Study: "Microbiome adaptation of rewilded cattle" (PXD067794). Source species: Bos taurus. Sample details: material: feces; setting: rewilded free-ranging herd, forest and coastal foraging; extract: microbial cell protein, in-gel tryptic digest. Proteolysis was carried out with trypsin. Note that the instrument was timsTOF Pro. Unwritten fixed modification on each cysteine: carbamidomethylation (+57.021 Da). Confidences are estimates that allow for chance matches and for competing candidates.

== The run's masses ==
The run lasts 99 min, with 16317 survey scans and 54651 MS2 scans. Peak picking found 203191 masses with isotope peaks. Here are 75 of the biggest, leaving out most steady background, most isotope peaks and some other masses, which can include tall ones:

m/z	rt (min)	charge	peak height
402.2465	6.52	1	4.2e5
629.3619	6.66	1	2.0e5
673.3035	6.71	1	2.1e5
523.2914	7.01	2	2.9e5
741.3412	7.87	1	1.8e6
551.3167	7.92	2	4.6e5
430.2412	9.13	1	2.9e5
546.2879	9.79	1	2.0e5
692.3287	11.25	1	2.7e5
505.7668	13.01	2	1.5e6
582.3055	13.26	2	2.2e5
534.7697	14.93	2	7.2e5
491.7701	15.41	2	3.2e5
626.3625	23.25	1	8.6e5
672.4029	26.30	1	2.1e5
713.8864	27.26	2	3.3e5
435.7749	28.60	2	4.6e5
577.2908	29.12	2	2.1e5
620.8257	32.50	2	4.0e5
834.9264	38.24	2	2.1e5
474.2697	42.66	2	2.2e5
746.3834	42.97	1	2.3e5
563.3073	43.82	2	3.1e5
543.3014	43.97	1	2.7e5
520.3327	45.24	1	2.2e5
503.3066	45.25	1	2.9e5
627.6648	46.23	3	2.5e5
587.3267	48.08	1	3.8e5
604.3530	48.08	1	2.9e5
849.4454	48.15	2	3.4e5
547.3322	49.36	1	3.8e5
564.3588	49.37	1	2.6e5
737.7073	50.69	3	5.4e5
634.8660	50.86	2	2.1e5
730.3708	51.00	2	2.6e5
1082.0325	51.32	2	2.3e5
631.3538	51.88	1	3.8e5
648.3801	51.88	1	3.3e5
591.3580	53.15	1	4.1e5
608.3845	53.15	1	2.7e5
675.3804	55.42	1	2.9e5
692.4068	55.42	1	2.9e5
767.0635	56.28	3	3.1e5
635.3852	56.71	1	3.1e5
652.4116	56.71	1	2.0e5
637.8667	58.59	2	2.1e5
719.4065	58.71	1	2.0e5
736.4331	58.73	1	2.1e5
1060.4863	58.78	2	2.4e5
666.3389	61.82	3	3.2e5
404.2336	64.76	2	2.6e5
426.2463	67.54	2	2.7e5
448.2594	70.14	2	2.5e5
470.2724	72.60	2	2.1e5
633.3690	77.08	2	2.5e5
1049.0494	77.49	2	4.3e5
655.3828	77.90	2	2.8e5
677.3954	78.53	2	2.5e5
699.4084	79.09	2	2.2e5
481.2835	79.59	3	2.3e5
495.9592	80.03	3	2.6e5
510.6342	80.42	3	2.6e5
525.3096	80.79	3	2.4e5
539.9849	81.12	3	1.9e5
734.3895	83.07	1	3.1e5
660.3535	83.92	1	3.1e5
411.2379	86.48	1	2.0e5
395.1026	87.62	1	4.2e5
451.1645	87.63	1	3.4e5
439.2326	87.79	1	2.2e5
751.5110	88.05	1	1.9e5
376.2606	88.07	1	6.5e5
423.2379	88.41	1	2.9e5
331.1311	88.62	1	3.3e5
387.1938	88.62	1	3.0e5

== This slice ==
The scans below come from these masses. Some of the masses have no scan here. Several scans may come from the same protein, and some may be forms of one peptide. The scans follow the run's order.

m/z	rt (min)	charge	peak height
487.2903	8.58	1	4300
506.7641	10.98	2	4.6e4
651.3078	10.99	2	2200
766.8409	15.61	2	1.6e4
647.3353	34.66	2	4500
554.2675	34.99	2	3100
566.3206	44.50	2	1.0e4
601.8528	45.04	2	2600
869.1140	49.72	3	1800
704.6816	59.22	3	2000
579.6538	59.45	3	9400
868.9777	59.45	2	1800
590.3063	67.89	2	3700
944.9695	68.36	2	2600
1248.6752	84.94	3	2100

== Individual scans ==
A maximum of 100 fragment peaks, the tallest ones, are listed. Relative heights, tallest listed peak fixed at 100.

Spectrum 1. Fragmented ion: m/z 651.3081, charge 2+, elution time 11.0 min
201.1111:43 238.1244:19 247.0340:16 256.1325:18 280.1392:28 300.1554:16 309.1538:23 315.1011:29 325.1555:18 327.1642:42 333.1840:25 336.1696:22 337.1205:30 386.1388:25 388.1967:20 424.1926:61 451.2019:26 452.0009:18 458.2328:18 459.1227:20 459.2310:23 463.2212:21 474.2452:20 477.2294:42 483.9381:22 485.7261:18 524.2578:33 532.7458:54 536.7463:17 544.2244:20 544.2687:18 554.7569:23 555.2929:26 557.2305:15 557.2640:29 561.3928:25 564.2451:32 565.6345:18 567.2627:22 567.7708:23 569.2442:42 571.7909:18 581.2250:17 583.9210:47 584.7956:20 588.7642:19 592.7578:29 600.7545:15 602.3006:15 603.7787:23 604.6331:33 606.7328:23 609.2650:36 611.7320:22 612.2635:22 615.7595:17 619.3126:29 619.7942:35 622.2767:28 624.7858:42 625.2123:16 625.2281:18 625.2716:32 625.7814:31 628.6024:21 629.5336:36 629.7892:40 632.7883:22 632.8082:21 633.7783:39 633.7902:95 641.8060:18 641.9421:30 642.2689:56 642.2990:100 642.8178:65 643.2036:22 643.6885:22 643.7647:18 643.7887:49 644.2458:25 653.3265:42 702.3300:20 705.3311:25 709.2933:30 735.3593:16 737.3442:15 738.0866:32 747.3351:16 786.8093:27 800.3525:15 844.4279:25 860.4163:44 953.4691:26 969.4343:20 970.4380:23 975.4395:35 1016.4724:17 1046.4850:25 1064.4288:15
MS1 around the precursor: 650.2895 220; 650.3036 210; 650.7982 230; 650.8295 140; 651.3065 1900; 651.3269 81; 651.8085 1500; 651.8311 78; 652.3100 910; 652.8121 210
Best hit: PASADLNNADGTR
Confidence in the match: more likely than not, 65%
From: Syncollin (SYCN, G3MWH7), if the peptide is right
Peak annotations: 256.1325 b3+ | 309.1538 b4-H2O+ | 327.1642 b4+ | 333.1840 y3+ | 567.2627 y11++ | 642.2990 precursor-H2O++ | 747.3351 y7+ | 860.4163 y8+ | 969.4343 b10+ | 970.4380 b10+ isotope | 975.4395 y9+ | 1046.4850 y10+

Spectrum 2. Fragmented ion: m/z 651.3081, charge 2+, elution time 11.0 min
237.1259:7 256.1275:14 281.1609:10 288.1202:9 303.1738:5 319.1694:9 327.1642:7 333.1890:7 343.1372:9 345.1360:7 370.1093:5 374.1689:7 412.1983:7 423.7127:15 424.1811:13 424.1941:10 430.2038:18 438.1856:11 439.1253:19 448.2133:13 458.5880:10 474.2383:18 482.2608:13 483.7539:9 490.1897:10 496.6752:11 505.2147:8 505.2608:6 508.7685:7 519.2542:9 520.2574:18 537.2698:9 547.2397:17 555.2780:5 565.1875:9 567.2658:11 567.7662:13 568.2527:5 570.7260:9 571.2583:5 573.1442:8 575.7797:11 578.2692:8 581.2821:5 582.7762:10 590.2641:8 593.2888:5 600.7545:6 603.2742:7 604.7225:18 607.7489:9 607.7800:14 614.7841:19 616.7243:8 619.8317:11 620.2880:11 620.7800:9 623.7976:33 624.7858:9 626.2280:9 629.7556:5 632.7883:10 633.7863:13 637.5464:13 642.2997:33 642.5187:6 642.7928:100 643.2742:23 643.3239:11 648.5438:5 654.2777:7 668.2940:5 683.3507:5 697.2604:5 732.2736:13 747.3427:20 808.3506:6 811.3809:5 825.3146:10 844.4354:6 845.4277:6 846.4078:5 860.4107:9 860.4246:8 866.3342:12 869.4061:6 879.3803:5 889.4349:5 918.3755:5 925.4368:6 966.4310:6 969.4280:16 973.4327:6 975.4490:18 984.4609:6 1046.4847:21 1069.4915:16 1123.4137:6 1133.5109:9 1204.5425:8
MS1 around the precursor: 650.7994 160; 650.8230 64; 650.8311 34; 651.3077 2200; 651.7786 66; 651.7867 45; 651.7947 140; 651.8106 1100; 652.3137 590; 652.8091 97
Best hit: PASADLNNADGTR
Confidence in the match: almost certain, 99%
From: Syncollin (SYCN, G3MWH7)
Peak annotations: 256.1275 b3+ | 327.1642 b4+ | 333.1890 y3+ | 374.1689 y7++ | 424.1811 b5-H2O+ | 430.2038 y4-H2O+ | 448.2133 y4+ | 519.2542 y5+ | 537.2698 b6-H2O+ | 555.2780 b6+ | 567.2658 y11++ | 567.7662 y11++ isotope | 642.2997 precursor-H2O++ | 642.7928 precursor-NH3++ | 747.3427 y7+ | 860.4246 y8+ | 969.4280 b10+ | 975.4490 y9+ | 1046.4847 y10+ | 1133.5109 y11+ | 1204.5425 y12+

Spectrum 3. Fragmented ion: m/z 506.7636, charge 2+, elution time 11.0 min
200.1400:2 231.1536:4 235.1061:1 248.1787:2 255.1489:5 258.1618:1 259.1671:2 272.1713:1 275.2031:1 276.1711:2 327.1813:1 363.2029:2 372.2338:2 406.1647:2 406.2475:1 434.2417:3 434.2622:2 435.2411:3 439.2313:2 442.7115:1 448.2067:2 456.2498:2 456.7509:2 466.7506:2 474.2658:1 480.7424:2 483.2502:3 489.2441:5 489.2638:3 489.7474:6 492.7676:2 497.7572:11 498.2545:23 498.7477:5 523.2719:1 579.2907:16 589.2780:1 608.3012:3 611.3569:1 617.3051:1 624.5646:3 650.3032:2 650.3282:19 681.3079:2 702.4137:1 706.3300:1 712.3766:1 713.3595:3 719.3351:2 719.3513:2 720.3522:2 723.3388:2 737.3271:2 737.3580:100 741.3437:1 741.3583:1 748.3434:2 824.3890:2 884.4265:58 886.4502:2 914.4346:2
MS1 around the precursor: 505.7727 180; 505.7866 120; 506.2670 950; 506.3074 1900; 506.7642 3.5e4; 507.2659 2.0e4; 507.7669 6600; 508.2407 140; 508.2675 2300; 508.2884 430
Best hit: KFSAGSYPR
Confidence in the match: almost certain, 99%
From: Syncollin (SYCN, G3MWH7)
Peak annotations: 235.1061 int FS | 248.1787 a2+ | 255.1489 y2-NH3+ | 258.1618 b2-H2O+ | 272.1713 y2+ | 276.1711 b2+ | 363.2029 b3+ | 406.2475 a4+ | 434.2417 b4+ | 435.2411 y3+ | 442.7115 y8++ | 497.7572 precursor-H2O++ | 498.2545 precursor-NH3++ | 579.2907 y5+ | 650.3282 y6+ | 713.3595 a7+ | 719.3513 y7-H2O+ | 723.3388 b7-H2O+ | 737.3580 y7+ | 741.3583 b7+ | 884.4265 y8+

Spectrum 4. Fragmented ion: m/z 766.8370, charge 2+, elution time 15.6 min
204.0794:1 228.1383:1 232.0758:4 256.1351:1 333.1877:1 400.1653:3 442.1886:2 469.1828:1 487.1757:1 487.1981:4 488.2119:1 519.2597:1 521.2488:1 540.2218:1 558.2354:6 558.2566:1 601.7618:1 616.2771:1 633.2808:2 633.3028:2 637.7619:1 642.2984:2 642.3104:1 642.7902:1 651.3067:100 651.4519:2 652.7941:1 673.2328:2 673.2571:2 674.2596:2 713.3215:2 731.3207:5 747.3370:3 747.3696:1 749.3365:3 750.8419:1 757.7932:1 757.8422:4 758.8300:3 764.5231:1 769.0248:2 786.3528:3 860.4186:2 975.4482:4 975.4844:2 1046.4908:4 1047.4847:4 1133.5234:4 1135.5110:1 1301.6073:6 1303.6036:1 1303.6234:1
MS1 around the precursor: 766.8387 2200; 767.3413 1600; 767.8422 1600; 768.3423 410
Relative to scan 2, this peptide measures about 231.06 Da heavier. Recurring here: scan 2's y3+, y5+, y7+, y8+, y9+, y10+ and y11+. Shifted by that mass: scan 2's b4+ to 558.2354 (b6+ here), b6+ to 786.3528 (b8+ here).
Best hit: ACPASADLNNADGTR
Confidence in the match: almost certain, 99%
From: Syncollin (SYCN, G3MWH7)
Peak annotations: 204.0794 a2+ | 232.0758 b2+ | 333.1877 y3+ | 400.1653 b4+ | 469.1828 b5-H2O+ | 487.1981 b5+ | 519.2597 y5+ | 540.2218 b6-H2O+ | 558.2354 b6+ | 558.2566 y11-H2O++ | 616.2771 y6-NH3+ | 633.3028 y6+ | 642.2984 y13-H2O++ | 642.7902 y13-NH3++ | 651.3067 y13++ | 673.2571 b7+ | 731.3207 y14++ | 747.3370 y7+ | 757.8422 precursor-H2O++ | 786.3528 b8+ | 860.4186 y8+ | 975.4482 y9+ | 1046.4908 y10+ | 1133.5234 y11+ | 1301.6073 y13+

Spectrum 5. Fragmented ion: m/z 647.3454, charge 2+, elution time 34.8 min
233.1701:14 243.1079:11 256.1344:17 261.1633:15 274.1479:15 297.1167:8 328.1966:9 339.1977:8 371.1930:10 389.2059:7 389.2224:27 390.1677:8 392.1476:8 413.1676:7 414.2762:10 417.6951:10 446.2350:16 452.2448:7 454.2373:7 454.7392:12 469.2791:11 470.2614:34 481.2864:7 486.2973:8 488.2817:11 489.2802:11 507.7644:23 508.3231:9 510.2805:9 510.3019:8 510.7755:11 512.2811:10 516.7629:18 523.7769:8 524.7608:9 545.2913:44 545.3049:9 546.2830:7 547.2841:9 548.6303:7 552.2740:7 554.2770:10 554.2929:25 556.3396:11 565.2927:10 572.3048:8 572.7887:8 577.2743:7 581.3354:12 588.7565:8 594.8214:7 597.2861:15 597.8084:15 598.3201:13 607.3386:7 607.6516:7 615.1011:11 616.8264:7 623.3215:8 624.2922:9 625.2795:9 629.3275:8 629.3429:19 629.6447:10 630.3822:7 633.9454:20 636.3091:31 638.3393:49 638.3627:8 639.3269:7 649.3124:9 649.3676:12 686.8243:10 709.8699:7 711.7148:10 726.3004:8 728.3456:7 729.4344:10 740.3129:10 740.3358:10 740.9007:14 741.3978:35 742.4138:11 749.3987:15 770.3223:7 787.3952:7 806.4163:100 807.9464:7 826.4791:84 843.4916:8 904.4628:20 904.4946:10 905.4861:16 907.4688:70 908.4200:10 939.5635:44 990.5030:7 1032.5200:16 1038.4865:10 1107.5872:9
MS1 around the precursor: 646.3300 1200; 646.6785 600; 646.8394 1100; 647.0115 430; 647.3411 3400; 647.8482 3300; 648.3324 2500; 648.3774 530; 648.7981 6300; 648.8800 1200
Best hit: not identified

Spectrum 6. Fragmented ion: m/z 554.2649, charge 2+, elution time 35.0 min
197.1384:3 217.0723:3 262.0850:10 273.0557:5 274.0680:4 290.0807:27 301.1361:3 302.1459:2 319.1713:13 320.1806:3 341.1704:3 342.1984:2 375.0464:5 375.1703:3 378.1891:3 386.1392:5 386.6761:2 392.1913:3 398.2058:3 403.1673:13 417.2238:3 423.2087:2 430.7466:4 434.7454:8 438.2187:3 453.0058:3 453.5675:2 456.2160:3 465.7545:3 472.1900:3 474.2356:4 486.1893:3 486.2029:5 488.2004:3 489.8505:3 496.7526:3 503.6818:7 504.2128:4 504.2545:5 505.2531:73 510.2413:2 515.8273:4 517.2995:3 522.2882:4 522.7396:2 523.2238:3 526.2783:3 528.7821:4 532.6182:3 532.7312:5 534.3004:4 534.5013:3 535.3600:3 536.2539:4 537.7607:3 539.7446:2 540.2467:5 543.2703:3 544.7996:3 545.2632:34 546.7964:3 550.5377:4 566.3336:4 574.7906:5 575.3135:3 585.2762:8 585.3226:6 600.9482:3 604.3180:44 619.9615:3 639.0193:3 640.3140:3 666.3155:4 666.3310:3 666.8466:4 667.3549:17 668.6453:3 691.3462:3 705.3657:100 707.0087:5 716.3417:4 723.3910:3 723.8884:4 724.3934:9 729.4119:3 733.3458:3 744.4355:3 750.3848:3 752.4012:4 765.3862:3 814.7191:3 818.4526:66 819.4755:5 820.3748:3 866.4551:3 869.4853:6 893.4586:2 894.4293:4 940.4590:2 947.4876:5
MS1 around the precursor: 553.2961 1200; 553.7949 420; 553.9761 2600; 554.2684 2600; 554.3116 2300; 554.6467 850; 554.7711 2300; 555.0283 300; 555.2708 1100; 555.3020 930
Best hit: CELTVWSGR
Confidence in the match: almost certain, 99%
From: Syncollin (SYCN, G3MWH7)
Peak annotations: 262.0850 a2+ | 290.0807 b2+ | 302.1459 y3-NH3+ | 319.1713 y3+ | 375.1703 a3+ | 403.1673 b3+ | 474.2356 int TVWS | 486.2029 b4-H2O+ | 504.2128 b4+ | 505.2531 y4+ | 545.2632 precursor-H2O++ | 585.2762 b5-H2O+ | 604.3180 y5+ | 705.3657 y6+ | 818.4526 y7+ | 947.4876 y8+

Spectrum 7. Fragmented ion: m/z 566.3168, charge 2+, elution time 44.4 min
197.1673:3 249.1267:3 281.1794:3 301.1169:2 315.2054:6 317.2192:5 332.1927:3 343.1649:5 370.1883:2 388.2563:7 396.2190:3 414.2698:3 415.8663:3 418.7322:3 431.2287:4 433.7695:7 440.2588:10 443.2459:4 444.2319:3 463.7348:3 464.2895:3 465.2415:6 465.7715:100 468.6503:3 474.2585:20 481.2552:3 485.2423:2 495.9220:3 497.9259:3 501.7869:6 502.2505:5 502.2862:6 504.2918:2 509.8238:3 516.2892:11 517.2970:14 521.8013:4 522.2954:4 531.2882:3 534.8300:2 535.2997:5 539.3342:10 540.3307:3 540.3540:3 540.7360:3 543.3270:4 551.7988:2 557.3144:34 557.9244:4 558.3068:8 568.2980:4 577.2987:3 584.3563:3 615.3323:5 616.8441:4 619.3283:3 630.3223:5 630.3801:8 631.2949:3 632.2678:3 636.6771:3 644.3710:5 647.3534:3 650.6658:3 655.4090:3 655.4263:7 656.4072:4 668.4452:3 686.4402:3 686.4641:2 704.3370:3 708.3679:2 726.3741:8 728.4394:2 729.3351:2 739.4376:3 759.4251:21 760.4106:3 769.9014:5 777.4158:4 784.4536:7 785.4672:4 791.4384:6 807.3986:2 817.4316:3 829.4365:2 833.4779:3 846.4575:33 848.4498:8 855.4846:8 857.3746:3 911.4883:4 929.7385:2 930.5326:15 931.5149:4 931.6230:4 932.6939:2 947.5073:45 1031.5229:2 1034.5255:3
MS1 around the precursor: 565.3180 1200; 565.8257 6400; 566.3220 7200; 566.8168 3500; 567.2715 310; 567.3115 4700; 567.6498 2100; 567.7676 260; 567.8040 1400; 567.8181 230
Best hit: ALTSELEALGK
Confidence in the match: almost certain, 99%
From: 17beta-estradiol 17-dehydrogenase (HSD17B13, Q29RS1)
Peak annotations: 317.2192 y3+ | 388.2563 y4+ | 474.2585 y9++ | 502.2505 b5+ | 517.2970 y5+ | 557.3144 precursor-H2O++ | 615.3323 b6+ | 630.3801 y6+ | 726.3741 b7-H2O+ | 759.4251 y7+ | 829.4365 y8-NH3+ | 846.4575 y8+ | 947.5073 y9+

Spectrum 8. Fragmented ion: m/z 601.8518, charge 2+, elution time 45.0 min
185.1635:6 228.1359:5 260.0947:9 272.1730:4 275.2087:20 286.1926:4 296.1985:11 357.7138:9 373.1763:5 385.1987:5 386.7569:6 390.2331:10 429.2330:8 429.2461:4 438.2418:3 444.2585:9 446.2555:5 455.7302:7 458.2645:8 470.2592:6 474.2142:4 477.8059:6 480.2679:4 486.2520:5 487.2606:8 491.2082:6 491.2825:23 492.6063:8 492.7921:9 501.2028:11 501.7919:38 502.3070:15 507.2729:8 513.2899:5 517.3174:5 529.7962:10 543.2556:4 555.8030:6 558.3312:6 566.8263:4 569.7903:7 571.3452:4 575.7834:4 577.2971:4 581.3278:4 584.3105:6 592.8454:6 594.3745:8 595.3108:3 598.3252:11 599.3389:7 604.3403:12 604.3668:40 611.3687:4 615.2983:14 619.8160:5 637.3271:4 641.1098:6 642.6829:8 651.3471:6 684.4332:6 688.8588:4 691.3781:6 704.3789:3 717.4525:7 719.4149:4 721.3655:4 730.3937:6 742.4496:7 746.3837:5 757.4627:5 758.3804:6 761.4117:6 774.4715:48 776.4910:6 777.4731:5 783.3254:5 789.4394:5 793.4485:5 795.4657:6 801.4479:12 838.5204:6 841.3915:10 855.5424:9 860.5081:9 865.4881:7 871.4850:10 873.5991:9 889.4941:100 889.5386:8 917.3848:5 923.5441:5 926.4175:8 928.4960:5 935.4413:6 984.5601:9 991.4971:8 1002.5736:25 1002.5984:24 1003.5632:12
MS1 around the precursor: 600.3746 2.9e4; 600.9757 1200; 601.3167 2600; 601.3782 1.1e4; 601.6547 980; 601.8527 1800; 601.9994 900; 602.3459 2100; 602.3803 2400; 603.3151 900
Best hit: SLIDGILTDKK
Confidence in the match: almost certain, 99%
From: 17beta-estradiol 17-dehydrogenase (HSD17B13, Q29RS1)
Peak annotations: 275.2087 y2+ | 296.1985 b3-H2O+ | 390.2331 y3+ | 429.2330 b4+ | 486.2520 b5+ | 491.2825 y4+ | 492.7921 y9-H2O++ | 501.7919 y9++ | 558.3312 y10++ | 571.3452 a6+ | 581.3278 b6-H2O+ | 592.8454 precursor-H2O++ | 599.3389 b6+ | 604.3668 y5+ | 717.4525 y6+ | 774.4715 y7+ | 795.4657 b8-H2O+ | 871.4850 y8-H2O+ | 889.4941 y8+ | 928.4960 b9+ | 984.5601 y9-H2O+ | 1002.5736 y9+

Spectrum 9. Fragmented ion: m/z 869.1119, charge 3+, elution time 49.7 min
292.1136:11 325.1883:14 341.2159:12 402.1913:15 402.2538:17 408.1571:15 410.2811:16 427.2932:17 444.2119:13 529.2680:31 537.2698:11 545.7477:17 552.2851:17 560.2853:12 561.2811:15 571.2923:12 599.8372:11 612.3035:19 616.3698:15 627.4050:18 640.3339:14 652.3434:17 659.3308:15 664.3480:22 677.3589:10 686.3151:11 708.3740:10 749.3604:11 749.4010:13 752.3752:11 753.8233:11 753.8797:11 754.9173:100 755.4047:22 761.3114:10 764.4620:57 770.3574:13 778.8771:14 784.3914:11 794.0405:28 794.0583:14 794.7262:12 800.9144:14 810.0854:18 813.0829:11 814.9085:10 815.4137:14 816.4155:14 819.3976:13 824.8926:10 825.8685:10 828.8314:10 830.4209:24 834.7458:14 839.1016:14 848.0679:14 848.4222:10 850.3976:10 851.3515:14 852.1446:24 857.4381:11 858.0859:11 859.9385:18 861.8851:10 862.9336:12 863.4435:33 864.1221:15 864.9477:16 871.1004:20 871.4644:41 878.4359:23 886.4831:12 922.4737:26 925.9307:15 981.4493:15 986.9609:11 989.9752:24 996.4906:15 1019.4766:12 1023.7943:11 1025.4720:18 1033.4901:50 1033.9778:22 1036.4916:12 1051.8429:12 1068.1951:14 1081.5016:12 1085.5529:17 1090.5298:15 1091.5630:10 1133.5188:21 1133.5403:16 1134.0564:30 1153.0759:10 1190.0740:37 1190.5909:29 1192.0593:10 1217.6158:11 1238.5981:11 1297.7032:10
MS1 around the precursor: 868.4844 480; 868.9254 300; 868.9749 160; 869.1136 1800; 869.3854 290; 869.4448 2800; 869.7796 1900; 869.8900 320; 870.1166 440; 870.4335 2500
Best hit: LLISLSQGNRDESTNVDM(ox)TLVQR
Confidence in the match: almost certain, 99%
From: Annexin A11 (ANXA11, P27214)
Peak annotations: 402.2538 y3+ | 427.2932 b4+ | 537.2698 y9-H2O++ | 616.3698 y5+ | 627.4050 b6+ | 814.9085 b15++ | 815.4137 b15++ isotope | 863.4435 precursor-NH3+++ | 878.4359 y7+ | 925.9307 y16++ | 981.4493 y17-NH3++ | 986.9609 b18-NH3++ | 989.9752 y17++ | 1033.4901 y18++ | 1081.5016 y19-NH3++ | 1091.5630 y9+ | 1133.5403 y20++ | 1190.0740 y21++

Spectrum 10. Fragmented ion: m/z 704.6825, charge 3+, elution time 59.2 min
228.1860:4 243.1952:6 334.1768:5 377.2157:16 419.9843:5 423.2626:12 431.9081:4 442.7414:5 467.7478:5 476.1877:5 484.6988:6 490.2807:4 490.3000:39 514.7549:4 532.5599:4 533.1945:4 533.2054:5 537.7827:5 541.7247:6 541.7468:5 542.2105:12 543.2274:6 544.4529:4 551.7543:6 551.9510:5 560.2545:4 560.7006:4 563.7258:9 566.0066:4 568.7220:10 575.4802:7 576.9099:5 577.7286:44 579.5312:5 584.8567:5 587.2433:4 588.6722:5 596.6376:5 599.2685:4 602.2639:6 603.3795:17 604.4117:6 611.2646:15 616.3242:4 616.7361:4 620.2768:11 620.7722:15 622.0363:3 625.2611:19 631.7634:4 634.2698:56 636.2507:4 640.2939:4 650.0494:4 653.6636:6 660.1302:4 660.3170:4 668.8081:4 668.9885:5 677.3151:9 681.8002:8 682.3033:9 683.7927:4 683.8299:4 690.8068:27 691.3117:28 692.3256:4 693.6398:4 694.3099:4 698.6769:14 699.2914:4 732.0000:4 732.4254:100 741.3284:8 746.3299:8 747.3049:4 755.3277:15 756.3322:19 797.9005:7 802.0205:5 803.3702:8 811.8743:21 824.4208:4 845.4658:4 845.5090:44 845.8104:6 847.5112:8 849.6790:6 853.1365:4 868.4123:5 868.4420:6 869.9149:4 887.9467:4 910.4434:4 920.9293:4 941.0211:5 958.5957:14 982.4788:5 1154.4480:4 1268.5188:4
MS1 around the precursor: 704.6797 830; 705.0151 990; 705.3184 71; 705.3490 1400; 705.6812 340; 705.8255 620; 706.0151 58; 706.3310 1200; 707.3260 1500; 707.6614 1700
Best hit: SM(ox)KGM(ox)GTNEDALIEILTTR
Confidence in the match: highly likely, 90%
From: Annexin A3 (ANXA3, Q3SWX7)
Peak annotations: 377.2157 y3+ | 423.2626 y7++ | 476.1877 b9-NH3++ | 484.6988 b9++ | 490.3000 y4+ | 533.2054 b10-H2O++ | 542.2105 b10++ | 560.2545 b6-CH4SO+ | 568.7220 b11-H2O++ | 577.7286 b11++ | 603.3795 y5+ | 625.2611 b12-H2O++ | 634.2698 b12++ | 681.8002 b13-H2O++ | 682.3033 b13-NH3++ | 690.8068 b13++ | 691.3117 b13++ isotope | 698.6769 precursor-H2O+++ | 732.4254 y6+ | 746.3299 b14-H2O++ | 755.3277 b14++ | 803.3702 b15-NH3++ | 811.8743 b15++ | 845.5090 y7+ | 868.4123 b16++ | 958.5957 y8+ | 1154.4480 b11+

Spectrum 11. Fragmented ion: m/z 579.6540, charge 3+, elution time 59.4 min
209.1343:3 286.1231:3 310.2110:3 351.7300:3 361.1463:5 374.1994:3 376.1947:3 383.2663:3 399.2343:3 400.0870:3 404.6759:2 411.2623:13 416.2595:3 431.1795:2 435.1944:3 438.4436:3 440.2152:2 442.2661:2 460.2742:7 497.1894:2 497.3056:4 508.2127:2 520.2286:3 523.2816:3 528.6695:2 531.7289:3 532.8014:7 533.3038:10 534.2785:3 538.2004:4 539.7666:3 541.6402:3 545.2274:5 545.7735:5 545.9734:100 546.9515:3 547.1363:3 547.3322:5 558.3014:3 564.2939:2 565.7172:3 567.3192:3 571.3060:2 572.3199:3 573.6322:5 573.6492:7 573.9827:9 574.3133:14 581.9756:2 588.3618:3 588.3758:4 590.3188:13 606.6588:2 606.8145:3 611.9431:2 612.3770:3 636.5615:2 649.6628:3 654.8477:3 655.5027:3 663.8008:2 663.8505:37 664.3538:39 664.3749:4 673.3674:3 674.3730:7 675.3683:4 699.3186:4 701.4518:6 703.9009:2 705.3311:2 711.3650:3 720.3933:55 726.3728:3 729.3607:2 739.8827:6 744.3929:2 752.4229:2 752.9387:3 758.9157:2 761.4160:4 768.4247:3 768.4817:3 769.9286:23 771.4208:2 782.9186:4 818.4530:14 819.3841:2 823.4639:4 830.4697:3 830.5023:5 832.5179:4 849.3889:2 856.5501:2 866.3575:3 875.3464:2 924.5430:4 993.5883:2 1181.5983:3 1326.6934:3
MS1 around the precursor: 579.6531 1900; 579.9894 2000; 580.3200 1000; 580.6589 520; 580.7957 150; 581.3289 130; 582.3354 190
Best hit: TPVLFDAYEIKEAIK
Confidence in the match: almost certain, 99%
From: Annexin A11 (ANXA11, P27214)
Peak annotations: 310.2110 int PVL | 383.2663 a4+ | 411.2623 b4+ | 442.2661 y4-H2O+ | 460.2742 y4+ | 532.8014 y9++ | 545.9734 y14+++ | 573.6492 precursor-H2O+++ | 573.9827 precursor-NH3+++ | 574.3133 precursor-NH3+++ isotope | 588.3758 y5+ | 590.3188 y10++ | 654.8477 y11-H2O++ | 663.8505 y11++ | 664.3538 y11++ isotope | 673.3674 b6+ | 701.4518 y6+ | 720.3933 y12++ | 726.3728 b7-H2O+ | 744.3929 b7+ | 761.4160 y13-NH3++ | 769.9286 y13++ | 818.4530 y14++ | 830.5023 y7+ | 1326.6934 y11+

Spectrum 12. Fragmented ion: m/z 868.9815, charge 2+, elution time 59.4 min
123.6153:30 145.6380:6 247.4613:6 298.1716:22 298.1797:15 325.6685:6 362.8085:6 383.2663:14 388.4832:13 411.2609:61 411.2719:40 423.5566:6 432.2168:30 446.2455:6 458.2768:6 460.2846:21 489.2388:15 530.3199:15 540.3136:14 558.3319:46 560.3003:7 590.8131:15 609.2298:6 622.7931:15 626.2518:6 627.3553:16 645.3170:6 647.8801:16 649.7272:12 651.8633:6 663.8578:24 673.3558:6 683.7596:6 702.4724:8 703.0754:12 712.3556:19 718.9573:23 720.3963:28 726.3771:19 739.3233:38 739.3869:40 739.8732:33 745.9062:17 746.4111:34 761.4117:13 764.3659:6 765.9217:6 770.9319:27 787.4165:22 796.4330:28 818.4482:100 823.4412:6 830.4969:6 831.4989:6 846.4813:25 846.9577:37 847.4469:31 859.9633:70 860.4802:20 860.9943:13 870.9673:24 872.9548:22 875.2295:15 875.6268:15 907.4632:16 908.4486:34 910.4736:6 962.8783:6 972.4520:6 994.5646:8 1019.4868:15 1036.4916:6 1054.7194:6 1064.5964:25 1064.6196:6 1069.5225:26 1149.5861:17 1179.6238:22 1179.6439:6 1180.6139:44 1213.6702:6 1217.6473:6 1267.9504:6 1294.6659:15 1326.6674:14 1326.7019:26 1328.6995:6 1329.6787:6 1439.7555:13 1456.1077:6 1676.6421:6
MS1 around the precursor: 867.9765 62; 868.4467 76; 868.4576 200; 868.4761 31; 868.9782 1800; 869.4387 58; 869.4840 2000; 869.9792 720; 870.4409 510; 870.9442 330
Same neutral mass as scan 11, at another charge and at about the same time. The peaks in common include scan 11's b4+, b6+, y4+, y7+, y11+, y11++, y12++ and y14++.
Best hit: TPVLFDAYEIKEAIK
Confidence in the match: almost certain, 99%
From: Annexin A11 (ANXA11, P27214)
Peak annotations: 298.1797 b3+ | 383.2663 a4+ | 411.2609 b4+ | 460.2846 y4+ | 540.3136 b5-H2O+ | 558.3319 b5+ | 663.8578 y11++ | 673.3558 b6+ | 720.3963 y12++ | 726.3771 b7-H2O+ | 739.3869 b13++ | 761.4117 y13-NH3++ | 787.4165 b14-NH3++ | 818.4482 y14++ | 830.4969 y7+ | 831.4989 y7+ isotope | 859.9633 precursor-H2O++ | 860.4802 precursor-NH3++ | 907.4632 b8+ | 1036.4916 b9+ | 1064.5964 y9+ | 1149.5861 b10+ | 1179.6238 y10+ | 1326.7019 y11+ | 1439.7555 y12+

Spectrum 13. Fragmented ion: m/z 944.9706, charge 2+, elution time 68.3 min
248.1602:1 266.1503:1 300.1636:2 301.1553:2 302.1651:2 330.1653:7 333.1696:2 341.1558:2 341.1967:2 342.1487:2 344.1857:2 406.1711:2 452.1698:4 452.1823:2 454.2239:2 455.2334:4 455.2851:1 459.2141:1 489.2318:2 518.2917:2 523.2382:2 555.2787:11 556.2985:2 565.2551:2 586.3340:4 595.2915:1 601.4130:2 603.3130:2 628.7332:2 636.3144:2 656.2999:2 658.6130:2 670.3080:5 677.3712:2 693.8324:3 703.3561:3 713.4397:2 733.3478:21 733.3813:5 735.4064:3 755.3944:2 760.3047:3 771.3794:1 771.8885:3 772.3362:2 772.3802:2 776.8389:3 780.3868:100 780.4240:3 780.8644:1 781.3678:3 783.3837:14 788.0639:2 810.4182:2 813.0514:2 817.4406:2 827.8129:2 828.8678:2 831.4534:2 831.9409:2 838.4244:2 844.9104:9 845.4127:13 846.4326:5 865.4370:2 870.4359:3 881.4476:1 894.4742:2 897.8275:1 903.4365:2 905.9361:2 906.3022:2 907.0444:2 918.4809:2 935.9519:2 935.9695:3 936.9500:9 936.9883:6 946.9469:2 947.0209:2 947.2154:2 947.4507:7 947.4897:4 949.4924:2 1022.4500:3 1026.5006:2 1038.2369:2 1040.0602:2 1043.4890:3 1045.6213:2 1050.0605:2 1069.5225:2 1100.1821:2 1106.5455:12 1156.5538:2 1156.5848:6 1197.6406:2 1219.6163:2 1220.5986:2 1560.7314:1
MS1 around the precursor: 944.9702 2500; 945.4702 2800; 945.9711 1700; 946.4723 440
Best hit: SLEPGADLPYLPSDWTK
Confidence in the match: almost certain, 99%
From: Syncollin (SYCN, G3MWH7)
Peak annotations: 248.1602 y2+ | 302.1651 a3+ | 330.1653 b3+ | 489.2318 int DLPY | 555.2787 b6+ | 670.3080 b7+ | 703.3561 y12++ | 733.3478 y6+ | 755.3944 a8+ | 771.3794 y14-H2O++ | 780.3868 y14++ | 783.3837 b8+ | 844.9104 y15++ | 845.4127 y15++ isotope | 846.4326 y7+ | 935.9695 precursor-H2O++ | 1043.4890 b10+ | 1106.5455 y9+ | 1156.5848 b11+ | 1219.6163 y10+

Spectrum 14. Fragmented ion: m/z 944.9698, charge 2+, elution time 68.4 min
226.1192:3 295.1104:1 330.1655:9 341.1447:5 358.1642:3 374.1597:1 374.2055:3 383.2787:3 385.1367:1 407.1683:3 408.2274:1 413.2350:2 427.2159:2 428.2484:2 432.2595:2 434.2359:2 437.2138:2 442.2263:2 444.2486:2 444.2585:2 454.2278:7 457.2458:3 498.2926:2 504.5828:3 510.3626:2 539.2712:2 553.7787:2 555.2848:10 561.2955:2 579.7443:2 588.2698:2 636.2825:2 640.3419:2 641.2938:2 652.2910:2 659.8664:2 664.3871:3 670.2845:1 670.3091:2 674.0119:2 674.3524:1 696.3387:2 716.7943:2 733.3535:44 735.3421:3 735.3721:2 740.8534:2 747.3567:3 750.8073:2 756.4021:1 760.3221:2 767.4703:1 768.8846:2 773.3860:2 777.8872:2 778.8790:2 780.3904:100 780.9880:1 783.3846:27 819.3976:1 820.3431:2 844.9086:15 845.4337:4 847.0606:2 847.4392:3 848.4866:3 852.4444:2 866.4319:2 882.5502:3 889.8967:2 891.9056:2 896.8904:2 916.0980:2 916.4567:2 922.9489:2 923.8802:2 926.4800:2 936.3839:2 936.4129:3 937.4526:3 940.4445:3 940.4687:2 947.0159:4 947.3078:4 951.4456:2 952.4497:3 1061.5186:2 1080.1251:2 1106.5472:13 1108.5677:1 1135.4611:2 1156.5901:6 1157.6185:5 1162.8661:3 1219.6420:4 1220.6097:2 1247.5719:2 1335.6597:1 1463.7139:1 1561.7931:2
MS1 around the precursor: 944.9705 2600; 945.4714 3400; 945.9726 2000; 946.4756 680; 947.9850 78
Same precursor as scan 13 and at about the same time. The peaks in common include scan 13's b7+, b8+, b11+, y6+, y9+, y10+, y14++ and y15++.
Best hit: SLEPGADLPYLPSDWTK
Confidence in the match: almost certain, 99%
From: Syncollin (SYCN, G3MWH7)
Peak annotations: 226.1192 int PGA | 330.1655 b3+ | 341.1447 int PGAD | 374.2055 int LPY | 427.2159 b4+ | 434.2359 y3+ | 454.2278 int PGADL | 553.7787 y9++ | 555.2848 b6+ | 652.2910 b7-H2O+ | 670.3091 b7+ | 733.3535 y6+ | 780.3904 y14++ | 783.3846 b8+ | 844.9086 y15++ | 1106.5472 y9+ | 1156.5901 b11+ | 1219.6420 y10+

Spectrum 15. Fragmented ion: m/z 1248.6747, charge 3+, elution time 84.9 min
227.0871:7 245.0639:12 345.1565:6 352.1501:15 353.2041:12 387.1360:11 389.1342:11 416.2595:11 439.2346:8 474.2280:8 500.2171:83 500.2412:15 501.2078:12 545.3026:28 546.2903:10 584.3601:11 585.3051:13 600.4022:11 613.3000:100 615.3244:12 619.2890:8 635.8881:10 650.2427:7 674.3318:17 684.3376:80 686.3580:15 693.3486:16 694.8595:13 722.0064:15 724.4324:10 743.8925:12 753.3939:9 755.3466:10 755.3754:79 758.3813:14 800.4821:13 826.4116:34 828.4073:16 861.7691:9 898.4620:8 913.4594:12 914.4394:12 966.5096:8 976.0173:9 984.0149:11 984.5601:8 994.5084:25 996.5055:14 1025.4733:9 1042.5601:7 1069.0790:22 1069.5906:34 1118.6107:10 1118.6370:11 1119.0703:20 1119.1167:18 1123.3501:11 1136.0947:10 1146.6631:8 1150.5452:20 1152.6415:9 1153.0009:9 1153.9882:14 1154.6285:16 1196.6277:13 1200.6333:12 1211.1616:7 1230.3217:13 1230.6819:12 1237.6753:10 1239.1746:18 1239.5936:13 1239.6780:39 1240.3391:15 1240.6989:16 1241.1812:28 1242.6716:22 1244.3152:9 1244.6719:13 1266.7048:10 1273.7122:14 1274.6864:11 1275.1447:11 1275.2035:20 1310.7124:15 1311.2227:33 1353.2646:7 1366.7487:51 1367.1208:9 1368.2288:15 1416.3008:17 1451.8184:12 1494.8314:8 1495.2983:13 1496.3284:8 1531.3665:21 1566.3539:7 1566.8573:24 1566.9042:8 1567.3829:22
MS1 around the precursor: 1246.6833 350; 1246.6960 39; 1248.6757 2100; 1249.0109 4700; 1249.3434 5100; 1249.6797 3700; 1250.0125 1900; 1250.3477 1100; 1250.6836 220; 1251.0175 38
Best hit: unknown

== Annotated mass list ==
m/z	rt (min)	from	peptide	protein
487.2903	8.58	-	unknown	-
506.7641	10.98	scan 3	KFSAGSYPR	SYCN
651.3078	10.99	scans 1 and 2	PASADLNNADGTR	SYCN
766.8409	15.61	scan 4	ACPASADLNNADGTR	SYCN
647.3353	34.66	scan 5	unknown	-
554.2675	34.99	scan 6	CELTVWSGR	SYCN
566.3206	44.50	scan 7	ALTSELEALGK	HSD17B13
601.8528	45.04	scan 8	SLIDGILTDKK	HSD17B13
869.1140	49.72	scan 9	LLISLSQGNRDESTNVDM(ox)TLVQR	ANXA11
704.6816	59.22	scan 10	SM(ox)KGM(ox)GTNEDALIEILTTR	ANXA3
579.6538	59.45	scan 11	TPVLFDAYEIKEAIK	ANXA11
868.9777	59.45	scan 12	TPVLFDAYEIKEAIK	ANXA11
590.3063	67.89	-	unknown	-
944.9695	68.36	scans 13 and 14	SLEPGADLPYLPSDWTK	SYCN
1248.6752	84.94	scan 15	unknown	-

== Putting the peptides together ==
- Scans 2, 3, 4, 6, 13 and 14: 5 peptides of Syncollin (SYCN, G3MWH7). These scans cover residues 22-36, 59-75, 86-94 and 102-110 of its 134 residues. Scan 1 may belong here too.
- Scans 7 and 8: 2 peptides of 17beta-estradiol 17-dehydrogenase (HSD17B13, Q29RS1). These scans cover residues 198-208 and 245-255 of its 300 residues.
- Scans 9, 11 and 12: 2 peptides of Annexin A11 (ANXA11, P27214). These scans cover residues 270-284 and 335-357 of its 503 residues.